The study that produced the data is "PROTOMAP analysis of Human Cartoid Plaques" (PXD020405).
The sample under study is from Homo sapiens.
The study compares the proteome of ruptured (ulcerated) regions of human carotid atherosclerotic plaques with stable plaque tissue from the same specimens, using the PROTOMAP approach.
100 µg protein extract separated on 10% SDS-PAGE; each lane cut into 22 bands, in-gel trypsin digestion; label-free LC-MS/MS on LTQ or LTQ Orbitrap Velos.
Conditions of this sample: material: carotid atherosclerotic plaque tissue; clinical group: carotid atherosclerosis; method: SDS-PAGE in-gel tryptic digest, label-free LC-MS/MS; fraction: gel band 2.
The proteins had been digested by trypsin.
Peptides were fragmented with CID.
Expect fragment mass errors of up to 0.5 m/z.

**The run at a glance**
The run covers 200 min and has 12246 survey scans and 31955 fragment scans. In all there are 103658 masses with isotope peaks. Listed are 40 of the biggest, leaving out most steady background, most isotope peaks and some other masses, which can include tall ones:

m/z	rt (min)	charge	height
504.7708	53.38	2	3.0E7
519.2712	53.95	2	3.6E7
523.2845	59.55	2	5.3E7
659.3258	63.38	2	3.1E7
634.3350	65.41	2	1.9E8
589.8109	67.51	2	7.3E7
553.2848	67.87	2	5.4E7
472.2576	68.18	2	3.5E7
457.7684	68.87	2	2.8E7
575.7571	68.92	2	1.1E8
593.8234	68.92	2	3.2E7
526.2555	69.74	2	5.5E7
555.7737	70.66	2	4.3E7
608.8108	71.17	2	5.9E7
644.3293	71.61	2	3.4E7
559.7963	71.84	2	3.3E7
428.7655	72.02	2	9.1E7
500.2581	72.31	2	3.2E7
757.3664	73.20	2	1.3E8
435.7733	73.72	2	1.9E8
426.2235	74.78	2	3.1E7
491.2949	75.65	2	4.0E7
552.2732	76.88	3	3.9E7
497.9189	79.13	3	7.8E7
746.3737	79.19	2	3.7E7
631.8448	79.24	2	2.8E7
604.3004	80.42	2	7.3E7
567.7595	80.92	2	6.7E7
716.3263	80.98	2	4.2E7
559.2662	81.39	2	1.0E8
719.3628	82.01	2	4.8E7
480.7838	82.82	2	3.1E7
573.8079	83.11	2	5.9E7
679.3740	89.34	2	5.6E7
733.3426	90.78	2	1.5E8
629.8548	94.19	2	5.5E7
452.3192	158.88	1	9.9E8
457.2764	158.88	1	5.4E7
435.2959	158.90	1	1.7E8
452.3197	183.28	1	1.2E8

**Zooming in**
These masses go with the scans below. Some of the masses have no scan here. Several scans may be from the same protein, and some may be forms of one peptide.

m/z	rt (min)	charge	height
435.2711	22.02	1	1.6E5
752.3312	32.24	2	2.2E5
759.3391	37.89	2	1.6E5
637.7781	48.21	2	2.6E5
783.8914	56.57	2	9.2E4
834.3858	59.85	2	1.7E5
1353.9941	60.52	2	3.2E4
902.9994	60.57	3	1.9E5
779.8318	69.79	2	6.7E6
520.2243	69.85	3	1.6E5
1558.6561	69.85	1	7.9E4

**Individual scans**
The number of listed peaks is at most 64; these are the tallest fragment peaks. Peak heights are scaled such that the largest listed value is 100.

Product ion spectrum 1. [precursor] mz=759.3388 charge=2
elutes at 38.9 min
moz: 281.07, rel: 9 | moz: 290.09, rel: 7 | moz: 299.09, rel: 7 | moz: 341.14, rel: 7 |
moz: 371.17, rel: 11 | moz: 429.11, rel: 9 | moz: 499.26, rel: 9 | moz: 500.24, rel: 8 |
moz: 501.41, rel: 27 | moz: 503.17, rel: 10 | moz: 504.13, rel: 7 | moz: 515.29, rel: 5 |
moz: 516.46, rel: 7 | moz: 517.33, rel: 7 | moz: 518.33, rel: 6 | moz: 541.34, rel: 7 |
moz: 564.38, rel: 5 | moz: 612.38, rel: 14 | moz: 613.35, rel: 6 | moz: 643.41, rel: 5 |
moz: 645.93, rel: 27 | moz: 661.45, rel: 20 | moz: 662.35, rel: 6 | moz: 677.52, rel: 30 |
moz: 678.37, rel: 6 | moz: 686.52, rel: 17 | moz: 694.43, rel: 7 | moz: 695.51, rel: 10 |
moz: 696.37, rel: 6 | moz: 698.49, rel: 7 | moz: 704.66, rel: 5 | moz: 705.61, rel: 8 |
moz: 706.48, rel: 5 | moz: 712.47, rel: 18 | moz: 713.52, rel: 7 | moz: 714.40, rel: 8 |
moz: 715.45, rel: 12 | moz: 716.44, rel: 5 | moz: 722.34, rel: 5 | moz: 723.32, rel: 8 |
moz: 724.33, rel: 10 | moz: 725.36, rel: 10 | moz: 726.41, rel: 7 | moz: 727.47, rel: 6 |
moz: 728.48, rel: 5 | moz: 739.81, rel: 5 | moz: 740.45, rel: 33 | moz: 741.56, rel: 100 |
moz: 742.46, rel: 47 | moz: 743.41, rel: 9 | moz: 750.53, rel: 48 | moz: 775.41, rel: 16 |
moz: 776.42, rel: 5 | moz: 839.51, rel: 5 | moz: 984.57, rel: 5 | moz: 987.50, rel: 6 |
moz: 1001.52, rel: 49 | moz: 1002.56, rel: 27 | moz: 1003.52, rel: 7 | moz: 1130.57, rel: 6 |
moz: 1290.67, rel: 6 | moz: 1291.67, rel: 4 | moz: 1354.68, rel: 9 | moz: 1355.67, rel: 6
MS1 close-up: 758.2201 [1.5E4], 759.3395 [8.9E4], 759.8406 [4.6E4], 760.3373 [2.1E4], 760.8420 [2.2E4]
Ions assigned: {"564.38": "y4", "661.45": "y5", "775.41": "y6", "1001.52": "y8", "501.41": "y8++", "1130.57": "y9", "1290.67": "y10", "645.93": "y10++", "695.51": "y11++", "517.33": "b4", "643.41": "y5-H2O", "984.57": "y8-NH3", "371.17": "b3-NH3", "499.26": "b4-H2O", "725.36": "b6-H2O", "839.51": "b7-H2O", "1354.68": "b11-NH3", "677.52": "b11-H2O++", "715.45": "a6", "686.52": "b11++ or y11-H2O++", "750.53": "precursor-H2O++", "662.35": "y5 M+1", "776.42": "y6 M+1", "1002.56": "y8 M+1", "1291.67": "y10 M+1", "1355.67": "b11-NH3 M+1"}
Best hit: QVC(cam)EPENPC(pam)KDK
Probability correct: 0.70
From: Thrombospondin-2 (THBS2, P35442), if the peptide is right

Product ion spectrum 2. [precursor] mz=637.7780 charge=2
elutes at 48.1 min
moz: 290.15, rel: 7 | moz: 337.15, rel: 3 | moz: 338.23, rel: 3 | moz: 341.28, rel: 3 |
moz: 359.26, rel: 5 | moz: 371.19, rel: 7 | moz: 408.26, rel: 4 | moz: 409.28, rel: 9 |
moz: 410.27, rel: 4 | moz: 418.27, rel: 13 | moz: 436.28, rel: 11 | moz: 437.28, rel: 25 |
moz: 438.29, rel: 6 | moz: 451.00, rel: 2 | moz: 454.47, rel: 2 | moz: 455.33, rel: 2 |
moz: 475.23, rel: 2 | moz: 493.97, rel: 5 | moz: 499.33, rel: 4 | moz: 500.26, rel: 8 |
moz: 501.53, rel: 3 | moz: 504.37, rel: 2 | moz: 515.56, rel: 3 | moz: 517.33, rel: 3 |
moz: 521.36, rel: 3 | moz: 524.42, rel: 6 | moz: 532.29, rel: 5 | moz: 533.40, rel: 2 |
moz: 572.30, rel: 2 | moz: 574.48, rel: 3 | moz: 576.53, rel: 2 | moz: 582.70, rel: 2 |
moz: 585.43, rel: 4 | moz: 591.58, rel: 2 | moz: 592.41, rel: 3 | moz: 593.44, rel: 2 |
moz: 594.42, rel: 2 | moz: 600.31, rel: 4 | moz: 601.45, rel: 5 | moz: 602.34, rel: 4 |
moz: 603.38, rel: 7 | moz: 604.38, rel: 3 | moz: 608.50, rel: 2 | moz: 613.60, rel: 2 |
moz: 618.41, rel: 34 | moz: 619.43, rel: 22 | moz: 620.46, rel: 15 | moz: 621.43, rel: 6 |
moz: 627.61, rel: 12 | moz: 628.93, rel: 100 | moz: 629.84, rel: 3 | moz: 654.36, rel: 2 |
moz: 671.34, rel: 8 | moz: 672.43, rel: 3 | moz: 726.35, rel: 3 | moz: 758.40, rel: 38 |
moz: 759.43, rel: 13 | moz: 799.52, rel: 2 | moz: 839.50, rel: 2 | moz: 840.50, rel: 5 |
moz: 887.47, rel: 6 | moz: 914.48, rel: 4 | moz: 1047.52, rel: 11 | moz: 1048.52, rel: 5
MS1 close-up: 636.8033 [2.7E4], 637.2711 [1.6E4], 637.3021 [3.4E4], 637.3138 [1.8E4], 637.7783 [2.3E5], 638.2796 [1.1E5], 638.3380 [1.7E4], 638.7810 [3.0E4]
Ions assigned: {"418.27": "y3", "532.29": "y4", "758.40": "y6", "887.47": "y7", "1047.52": "y8", "517.33": "b4", "371.19": "b3-NH3", "499.33": "b4-H2O", "500.26": "b4-NH3", "726.35": "b6-NH3", "839.50": "b7-H2O", "628.93": "precursor-H2O++", "759.43": "y6 M+1", "1048.52": "y8 M+1"}
Best hit: QVC(cam)EPENPC(pam)K
Probability correct: 0.70
From: Thrombospondin-2 (THBS2, P35442), if the peptide is right

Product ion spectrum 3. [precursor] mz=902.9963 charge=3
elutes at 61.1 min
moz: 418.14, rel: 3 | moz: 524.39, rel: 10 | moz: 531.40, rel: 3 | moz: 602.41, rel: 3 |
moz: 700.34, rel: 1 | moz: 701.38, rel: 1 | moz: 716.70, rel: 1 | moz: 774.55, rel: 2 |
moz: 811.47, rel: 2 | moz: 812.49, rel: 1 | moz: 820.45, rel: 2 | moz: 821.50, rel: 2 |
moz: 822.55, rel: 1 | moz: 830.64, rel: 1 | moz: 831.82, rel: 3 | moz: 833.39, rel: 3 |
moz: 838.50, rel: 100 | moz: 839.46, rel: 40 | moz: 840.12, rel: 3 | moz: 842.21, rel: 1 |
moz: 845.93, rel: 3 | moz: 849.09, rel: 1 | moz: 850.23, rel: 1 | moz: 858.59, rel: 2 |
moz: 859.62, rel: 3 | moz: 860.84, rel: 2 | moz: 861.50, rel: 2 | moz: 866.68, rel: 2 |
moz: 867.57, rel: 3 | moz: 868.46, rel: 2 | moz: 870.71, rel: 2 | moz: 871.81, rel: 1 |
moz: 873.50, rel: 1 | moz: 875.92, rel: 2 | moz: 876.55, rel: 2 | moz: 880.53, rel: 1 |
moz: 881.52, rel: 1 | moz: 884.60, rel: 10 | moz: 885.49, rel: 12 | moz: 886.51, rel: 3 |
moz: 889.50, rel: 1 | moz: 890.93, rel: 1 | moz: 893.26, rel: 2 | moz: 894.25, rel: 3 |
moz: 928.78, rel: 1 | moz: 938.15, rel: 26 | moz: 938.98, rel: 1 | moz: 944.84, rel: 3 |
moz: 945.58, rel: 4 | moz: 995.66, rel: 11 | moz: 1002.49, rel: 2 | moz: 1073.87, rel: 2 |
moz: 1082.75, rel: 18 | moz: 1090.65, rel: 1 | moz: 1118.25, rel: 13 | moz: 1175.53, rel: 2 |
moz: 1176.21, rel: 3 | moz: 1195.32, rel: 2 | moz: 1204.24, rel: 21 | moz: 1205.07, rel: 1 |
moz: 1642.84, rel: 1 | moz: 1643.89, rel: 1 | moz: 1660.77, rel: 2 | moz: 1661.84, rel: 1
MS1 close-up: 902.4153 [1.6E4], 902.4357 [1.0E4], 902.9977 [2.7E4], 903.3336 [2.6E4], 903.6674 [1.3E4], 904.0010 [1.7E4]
Ions assigned: {"418.14": "y6++", "524.39": "y8++", "602.41": "y10++", "774.55": "y13++", "831.82": "y14++", "938.15": "y16++", "995.66": "y17++", "1082.75": "y18++", "1118.25": "y19++", "1175.53": "y20++", "1204.24": "y21++", "845.93": "y22+++", "833.39": "b8", "1660.77": "b16", "1661.84": "b16 M+1"}
Best hit: DGQGDAC(pam)DPDDDNDGVPDDRDNC(cam)R
Probability correct: 0.90
From: Thrombospondin-2 (THBS2, P35442)

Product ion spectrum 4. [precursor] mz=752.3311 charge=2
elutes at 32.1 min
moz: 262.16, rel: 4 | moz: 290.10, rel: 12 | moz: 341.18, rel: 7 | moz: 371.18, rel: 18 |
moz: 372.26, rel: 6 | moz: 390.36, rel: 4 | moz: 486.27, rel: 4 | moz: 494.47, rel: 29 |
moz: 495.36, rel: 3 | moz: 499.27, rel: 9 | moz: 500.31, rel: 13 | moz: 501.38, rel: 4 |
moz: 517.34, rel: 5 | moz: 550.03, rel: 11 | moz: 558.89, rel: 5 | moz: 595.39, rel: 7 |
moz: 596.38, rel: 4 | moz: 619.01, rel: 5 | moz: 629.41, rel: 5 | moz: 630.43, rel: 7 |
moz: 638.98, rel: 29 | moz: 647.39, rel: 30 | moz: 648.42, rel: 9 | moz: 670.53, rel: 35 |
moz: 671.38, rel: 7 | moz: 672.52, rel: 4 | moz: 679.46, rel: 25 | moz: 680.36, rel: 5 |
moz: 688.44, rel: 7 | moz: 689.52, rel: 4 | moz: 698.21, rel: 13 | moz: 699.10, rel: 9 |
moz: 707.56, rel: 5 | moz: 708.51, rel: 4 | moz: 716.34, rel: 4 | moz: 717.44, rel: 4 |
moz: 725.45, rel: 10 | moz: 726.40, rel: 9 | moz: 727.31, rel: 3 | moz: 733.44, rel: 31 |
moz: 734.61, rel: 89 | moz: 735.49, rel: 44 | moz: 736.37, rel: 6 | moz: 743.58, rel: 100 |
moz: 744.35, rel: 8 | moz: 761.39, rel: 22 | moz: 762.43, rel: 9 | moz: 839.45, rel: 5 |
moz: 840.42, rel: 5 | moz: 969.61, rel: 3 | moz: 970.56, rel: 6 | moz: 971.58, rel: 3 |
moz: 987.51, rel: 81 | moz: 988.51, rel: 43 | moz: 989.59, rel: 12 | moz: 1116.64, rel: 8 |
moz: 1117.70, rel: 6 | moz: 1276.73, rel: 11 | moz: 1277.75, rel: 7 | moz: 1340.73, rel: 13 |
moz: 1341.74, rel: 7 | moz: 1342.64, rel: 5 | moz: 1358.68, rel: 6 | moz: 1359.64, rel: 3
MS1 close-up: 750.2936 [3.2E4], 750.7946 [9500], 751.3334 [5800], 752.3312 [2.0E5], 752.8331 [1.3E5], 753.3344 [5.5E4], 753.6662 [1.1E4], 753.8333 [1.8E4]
Ions assigned: {"262.16": "y2", "390.36": "y3", "647.39": "y5", "761.39": "y6", "987.51": "y8", "494.47": "y8++", "1116.64": "y9", "558.89": "y9++", "1276.73": "y10", "638.98": "y10++", "688.44": "y11++", "517.34": "b4", "629.41": "y5-H2O", "969.61": "y8-H2O", "970.56": "y8-NH3", "1358.68": "y11-NH3", "371.18": "b3-NH3", "499.27": "b4-H2O", "500.31": "b4-NH3", "725.45": "b6-H2O", "839.45": "b7-H2O", "840.42": "b7-NH3", "1340.73": "b11-NH3", "670.53": "b11-H2O++", "550.03": "y9-H2O++ or y4", "679.46": "b11++ or y11-H2O++", "743.58": "precursor-H2O++", "501.38": "b4-NH3 M+1", "648.42": "y5 M+1", "762.43": "y6 M+1", "971.58": "y8-NH3 M+1", "988.51": "y8 M+1", "1117.70": "y9 M+1", "1277.75": "y10 M+1", "1341.74": "b11-NH3 M+1", "1359.64": "y11-NH3 M+1"}
Best hit: QVC(cam)EPENPC(cam)KDK
Probability correct: 0.99
From: Thrombospondin-2 (THBS2, P35442)

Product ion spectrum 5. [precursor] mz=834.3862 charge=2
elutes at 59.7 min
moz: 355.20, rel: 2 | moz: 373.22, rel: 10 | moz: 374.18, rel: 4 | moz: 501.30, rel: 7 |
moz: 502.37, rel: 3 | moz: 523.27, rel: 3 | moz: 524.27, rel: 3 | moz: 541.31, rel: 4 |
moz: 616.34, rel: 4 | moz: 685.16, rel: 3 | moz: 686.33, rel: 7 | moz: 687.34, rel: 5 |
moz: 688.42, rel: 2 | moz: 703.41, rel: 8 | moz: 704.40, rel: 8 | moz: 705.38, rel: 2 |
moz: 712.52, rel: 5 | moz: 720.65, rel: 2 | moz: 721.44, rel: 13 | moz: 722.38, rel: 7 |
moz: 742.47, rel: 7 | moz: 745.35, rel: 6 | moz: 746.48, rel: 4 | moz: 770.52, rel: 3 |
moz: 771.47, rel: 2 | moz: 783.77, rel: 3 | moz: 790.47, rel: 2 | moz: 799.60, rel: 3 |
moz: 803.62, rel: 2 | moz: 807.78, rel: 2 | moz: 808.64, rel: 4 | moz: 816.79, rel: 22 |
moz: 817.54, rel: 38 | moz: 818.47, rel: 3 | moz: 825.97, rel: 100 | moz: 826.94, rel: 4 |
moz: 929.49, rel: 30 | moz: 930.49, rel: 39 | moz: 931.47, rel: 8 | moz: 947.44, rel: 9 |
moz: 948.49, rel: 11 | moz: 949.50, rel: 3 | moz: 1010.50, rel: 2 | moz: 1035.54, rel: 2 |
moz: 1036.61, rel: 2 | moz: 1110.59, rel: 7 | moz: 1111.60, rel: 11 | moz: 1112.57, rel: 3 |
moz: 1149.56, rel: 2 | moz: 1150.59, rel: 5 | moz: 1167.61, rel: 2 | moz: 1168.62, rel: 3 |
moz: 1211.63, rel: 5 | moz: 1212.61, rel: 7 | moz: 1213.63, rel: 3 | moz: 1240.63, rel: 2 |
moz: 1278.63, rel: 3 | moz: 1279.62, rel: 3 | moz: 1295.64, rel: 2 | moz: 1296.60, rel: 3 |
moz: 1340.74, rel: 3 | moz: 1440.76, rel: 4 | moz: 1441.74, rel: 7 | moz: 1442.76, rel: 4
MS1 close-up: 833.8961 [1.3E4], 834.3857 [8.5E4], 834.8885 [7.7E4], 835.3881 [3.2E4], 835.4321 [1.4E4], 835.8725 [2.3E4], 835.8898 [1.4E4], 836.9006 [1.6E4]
Ions assigned: {"373.22": "y3", "501.30": "y4", "616.34": "y5", "745.35": "y6", "947.44": "y7", "1110.59": "y8", "1211.63": "y9", "1440.76": "y11", "770.52": "y12++", "721.44": "b6", "1167.61": "b9", "1295.64": "b10", "355.20": "y3-H2O", "930.49": "y7-NH3", "541.31": "b5-NH3", "703.41": "b6-H2O", "704.40": "b6-NH3", "1035.54": "b8-NH3", "1149.56": "b9-H2O", "1150.59": "b9-NH3", "1278.63": "b10-NH3", "502.37": "y4 M+1", "705.38": "b6-NH3 M+1", "722.38": "b6 M+1", "746.48": "y6 M+1", "931.47": "y7-NH3 M+1"}
Best hit: QVTQTYW(ox)EDQPTR
Probability correct: 0.90
From: Thrombospondin-2 (THBS2, P35442)

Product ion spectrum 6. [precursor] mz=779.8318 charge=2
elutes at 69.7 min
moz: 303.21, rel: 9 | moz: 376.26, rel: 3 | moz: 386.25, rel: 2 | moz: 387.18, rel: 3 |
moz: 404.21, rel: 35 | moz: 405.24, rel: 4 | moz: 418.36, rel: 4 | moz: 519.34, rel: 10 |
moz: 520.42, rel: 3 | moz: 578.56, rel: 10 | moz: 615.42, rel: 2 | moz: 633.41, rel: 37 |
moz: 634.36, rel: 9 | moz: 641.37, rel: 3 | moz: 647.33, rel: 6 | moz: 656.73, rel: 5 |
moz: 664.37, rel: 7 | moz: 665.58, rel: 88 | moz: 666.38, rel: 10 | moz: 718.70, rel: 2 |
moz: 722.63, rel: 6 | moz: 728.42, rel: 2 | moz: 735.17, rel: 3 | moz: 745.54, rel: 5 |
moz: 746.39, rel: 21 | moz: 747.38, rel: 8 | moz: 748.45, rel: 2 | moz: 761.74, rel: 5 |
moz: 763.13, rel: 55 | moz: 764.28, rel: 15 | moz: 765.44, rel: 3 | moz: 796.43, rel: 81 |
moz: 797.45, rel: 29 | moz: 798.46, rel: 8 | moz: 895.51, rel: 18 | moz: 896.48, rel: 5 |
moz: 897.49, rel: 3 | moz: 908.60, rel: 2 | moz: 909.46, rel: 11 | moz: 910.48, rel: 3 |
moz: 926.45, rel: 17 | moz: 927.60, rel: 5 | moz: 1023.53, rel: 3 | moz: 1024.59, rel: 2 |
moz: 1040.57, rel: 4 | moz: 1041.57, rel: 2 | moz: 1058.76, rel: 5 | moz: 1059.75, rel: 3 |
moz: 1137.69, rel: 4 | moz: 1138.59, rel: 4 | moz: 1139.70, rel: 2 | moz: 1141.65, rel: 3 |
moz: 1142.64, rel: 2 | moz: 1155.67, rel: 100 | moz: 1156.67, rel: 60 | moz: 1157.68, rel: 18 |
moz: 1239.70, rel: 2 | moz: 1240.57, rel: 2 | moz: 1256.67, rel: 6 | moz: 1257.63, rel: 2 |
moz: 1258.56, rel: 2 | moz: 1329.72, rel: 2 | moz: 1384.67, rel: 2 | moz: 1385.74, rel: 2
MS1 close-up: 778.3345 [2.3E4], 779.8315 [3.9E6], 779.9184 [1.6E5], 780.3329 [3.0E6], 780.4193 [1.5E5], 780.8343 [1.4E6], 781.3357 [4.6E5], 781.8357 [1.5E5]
Ions assigned: {"303.21": "y2", "418.36": "y3", "519.34": "y4", "633.41": "y5", "796.43": "y6", "895.51": "y7", "1155.67": "y9", "578.56": "y9++", "1329.72": "y10", "665.58": "y10++", "722.63": "y11++", "404.21": "b3", "664.37": "b5", "926.45": "b7", "1141.65": "b9", "1256.67": "b10", "1384.67": "b11", "615.42": "y5-H2O", "1137.69": "y9-H2O", "1138.59": "y9-NH3", "386.25": "b3-H2O", "387.18": "b3-NH3", "647.33": "b5-NH3", "746.39": "b6-NH3", "909.46": "b7-NH3", "1023.53": "b8-NH3", "376.26": "a3", "405.24": "b3 M+1", "520.42": "y4 M+1", "634.36": "y5 M+1", "747.38": "b6-NH3 M+1", "797.45": "y6 M+1", "896.48": "y7 M+1", "910.48": "b7-NH3 M+1", "927.60": "b7 M+1", "1139.70": "y9-NH3 M+1", "1142.64": "b9 M+1", "1156.67": "y9 M+1", "1257.63": "b10 M+1", "1385.74": "b11 M+1"}
Best hit: DNC(pam)PYVYNTDQR
Probability correct: 0.90
From: Thrombospondin-2 (THBS2, P35442)

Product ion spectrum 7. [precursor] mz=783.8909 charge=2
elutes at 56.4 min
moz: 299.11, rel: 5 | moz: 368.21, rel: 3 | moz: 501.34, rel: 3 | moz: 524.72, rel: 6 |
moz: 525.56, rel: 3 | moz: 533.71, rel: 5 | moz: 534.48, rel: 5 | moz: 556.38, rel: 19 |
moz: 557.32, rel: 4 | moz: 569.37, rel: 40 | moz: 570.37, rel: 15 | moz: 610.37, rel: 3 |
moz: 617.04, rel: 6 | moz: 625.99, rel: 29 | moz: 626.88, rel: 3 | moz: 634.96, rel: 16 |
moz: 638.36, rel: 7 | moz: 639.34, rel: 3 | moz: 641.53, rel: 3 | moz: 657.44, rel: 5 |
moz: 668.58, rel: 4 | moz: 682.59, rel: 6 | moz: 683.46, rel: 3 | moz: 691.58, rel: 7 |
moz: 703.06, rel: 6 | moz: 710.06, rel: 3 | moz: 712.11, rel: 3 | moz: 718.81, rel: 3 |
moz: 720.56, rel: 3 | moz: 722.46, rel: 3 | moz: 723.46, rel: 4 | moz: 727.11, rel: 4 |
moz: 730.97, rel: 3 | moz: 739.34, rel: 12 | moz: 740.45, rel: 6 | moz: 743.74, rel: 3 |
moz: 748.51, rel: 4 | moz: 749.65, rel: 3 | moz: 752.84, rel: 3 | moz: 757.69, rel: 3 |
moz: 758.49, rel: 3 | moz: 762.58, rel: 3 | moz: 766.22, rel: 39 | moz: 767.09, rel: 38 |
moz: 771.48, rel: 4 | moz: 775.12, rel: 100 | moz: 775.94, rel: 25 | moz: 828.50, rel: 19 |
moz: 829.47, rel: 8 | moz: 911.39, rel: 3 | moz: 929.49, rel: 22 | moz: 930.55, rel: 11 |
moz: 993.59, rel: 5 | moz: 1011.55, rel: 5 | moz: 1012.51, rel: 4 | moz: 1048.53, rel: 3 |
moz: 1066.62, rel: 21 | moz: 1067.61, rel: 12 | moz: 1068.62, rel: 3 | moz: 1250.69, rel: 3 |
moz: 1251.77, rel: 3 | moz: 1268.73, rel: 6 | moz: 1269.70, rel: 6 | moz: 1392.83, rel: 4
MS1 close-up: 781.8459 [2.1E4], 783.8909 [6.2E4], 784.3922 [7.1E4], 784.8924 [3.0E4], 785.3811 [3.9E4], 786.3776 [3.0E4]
Ions assigned: {"556.38": "y5", "657.44": "y6", "771.48": "y7", "828.50": "y8", "929.49": "y9", "1066.62": "y10", "1268.73": "y11", "634.96": "y11++", "691.58": "y12++", "727.11": "y13++", "299.11": "b3", "501.34": "b4", "638.36": "b5", "739.34": "b6", "1011.55": "b9", "1392.83": "b13", "1048.53": "y10-H2O", "1250.69": "y11-H2O", "625.99": "y11-H2O++", "722.46": "b6-NH3", "993.59": "b9-H2O", "610.37": "a5", "775.12": "precursor-H2O++", "557.32": "y5 M+1", "740.45": "b6 M+1", "829.47": "y8 M+1", "930.55": "y9 M+1", "1012.51": "b9 M+1", "1067.61": "y10 M+1", "1251.77": "y11-H2O M+1", "1269.70": "y11 M+1"}
Best hit: NALW(ox)HTGNTPGQVR
Probability correct: 0.90
From: Thrombospondin-2 (THBS2, P35442) (or a close relative)

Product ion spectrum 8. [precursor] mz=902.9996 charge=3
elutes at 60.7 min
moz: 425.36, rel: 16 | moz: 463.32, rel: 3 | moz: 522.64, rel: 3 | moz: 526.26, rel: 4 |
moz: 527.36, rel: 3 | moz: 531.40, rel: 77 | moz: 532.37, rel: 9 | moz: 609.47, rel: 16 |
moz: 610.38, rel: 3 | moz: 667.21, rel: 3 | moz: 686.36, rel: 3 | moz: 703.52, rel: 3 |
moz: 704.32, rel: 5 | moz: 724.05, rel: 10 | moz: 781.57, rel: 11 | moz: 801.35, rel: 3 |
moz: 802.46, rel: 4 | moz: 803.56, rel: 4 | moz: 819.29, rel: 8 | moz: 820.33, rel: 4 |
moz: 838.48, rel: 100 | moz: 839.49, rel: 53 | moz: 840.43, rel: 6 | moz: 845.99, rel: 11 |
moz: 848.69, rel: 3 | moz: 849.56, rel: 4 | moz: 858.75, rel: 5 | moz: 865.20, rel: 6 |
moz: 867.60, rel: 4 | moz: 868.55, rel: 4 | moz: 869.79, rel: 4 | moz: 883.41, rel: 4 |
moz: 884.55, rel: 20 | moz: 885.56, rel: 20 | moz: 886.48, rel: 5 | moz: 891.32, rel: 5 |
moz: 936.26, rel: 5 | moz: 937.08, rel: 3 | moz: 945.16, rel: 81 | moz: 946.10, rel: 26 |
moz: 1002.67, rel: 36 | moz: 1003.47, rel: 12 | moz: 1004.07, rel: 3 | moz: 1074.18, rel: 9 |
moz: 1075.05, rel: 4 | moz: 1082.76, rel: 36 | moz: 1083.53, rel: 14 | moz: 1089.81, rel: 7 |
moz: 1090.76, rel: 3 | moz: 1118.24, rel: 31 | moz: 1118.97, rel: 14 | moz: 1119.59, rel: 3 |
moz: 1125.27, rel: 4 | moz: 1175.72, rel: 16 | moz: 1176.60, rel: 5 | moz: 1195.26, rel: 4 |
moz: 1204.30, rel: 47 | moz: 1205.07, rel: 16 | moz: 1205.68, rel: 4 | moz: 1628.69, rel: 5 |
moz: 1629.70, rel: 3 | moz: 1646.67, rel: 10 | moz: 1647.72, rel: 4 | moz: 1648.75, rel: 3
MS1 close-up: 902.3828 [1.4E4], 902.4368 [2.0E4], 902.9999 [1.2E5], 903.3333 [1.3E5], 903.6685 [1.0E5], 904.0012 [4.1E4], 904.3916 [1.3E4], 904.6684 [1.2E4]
Same precursor as scan 3 and at about the same time. A modification may sit on another residue here, which would move the fragments between the two sites. Shared peaks include scan 3's y18++, y19++, y20++, y21++ and y22+++.
Ions assigned: {"463.32": "y3", "425.36": "y6++", "531.40": "y8++", "609.47": "y10++", "724.05": "y12++", "781.57": "y13++", "838.48": "y14++", "945.16": "y16++", "1002.67": "y17++", "1082.76": "y18++", "1118.24": "y19++", "1175.72": "y20++", "1204.30": "y21++", "845.99": "y22+++", "704.32": "b7", "819.29": "b8", "1646.67": "b16", "526.26": "b6-H2O", "686.36": "b7-H2O", "801.35": "b8-H2O", "820.33": "b8 M+1", "1647.72": "b16 M+1"}
Best hit: DGQGDAC(cam)DPDDDNDGVPDDRDNC(pam)R
Probability correct: 0.70
From: Thrombospondin-2 (THBS2, P35442), if the peptide is right

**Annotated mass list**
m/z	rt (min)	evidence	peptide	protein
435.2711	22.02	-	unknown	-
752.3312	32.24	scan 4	QVC(cam)EPENPC(cam)KDK	THBS2
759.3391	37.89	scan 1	QVC(cam)EPENPC(pam)KDK (uncertain)	THBS2, if the peptide is right
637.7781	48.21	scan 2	QVC(cam)EPENPC(pam)K (uncertain)	THBS2, if the peptide is right
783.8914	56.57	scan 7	NALW(ox)HTGNTPGQVR	THBS2 (or a close relative)
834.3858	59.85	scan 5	QVTQTYW(ox)EDQPTR	THBS2
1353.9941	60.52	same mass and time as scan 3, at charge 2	DGQGDAC(pam)DPDDDNDGVPDDRDNC(cam)R	THBS2
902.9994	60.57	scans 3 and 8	DGQGDAC(pam)DPDDDNDGVPDDRDNC(cam)R	THBS2
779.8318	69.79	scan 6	DNC(pam)PYVYNTDQR	THBS2
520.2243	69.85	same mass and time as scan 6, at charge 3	DNC(pam)PYVYNTDQR	THBS2
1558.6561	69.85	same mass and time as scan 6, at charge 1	DNC(pam)PYVYNTDQR	THBS2

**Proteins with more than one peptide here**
- Scans 3, 4, 5, 6 and 7: 5 peptides of Thrombospondin-2 (THBS2, P35442). These scans cover residues 644-655, 813-824, 890-913, 1044-1056 and 1080-1093 of its 1172 residues. 1 of the peptides could also come from a close relative. Scans 1, 2 and 8 may belong here too.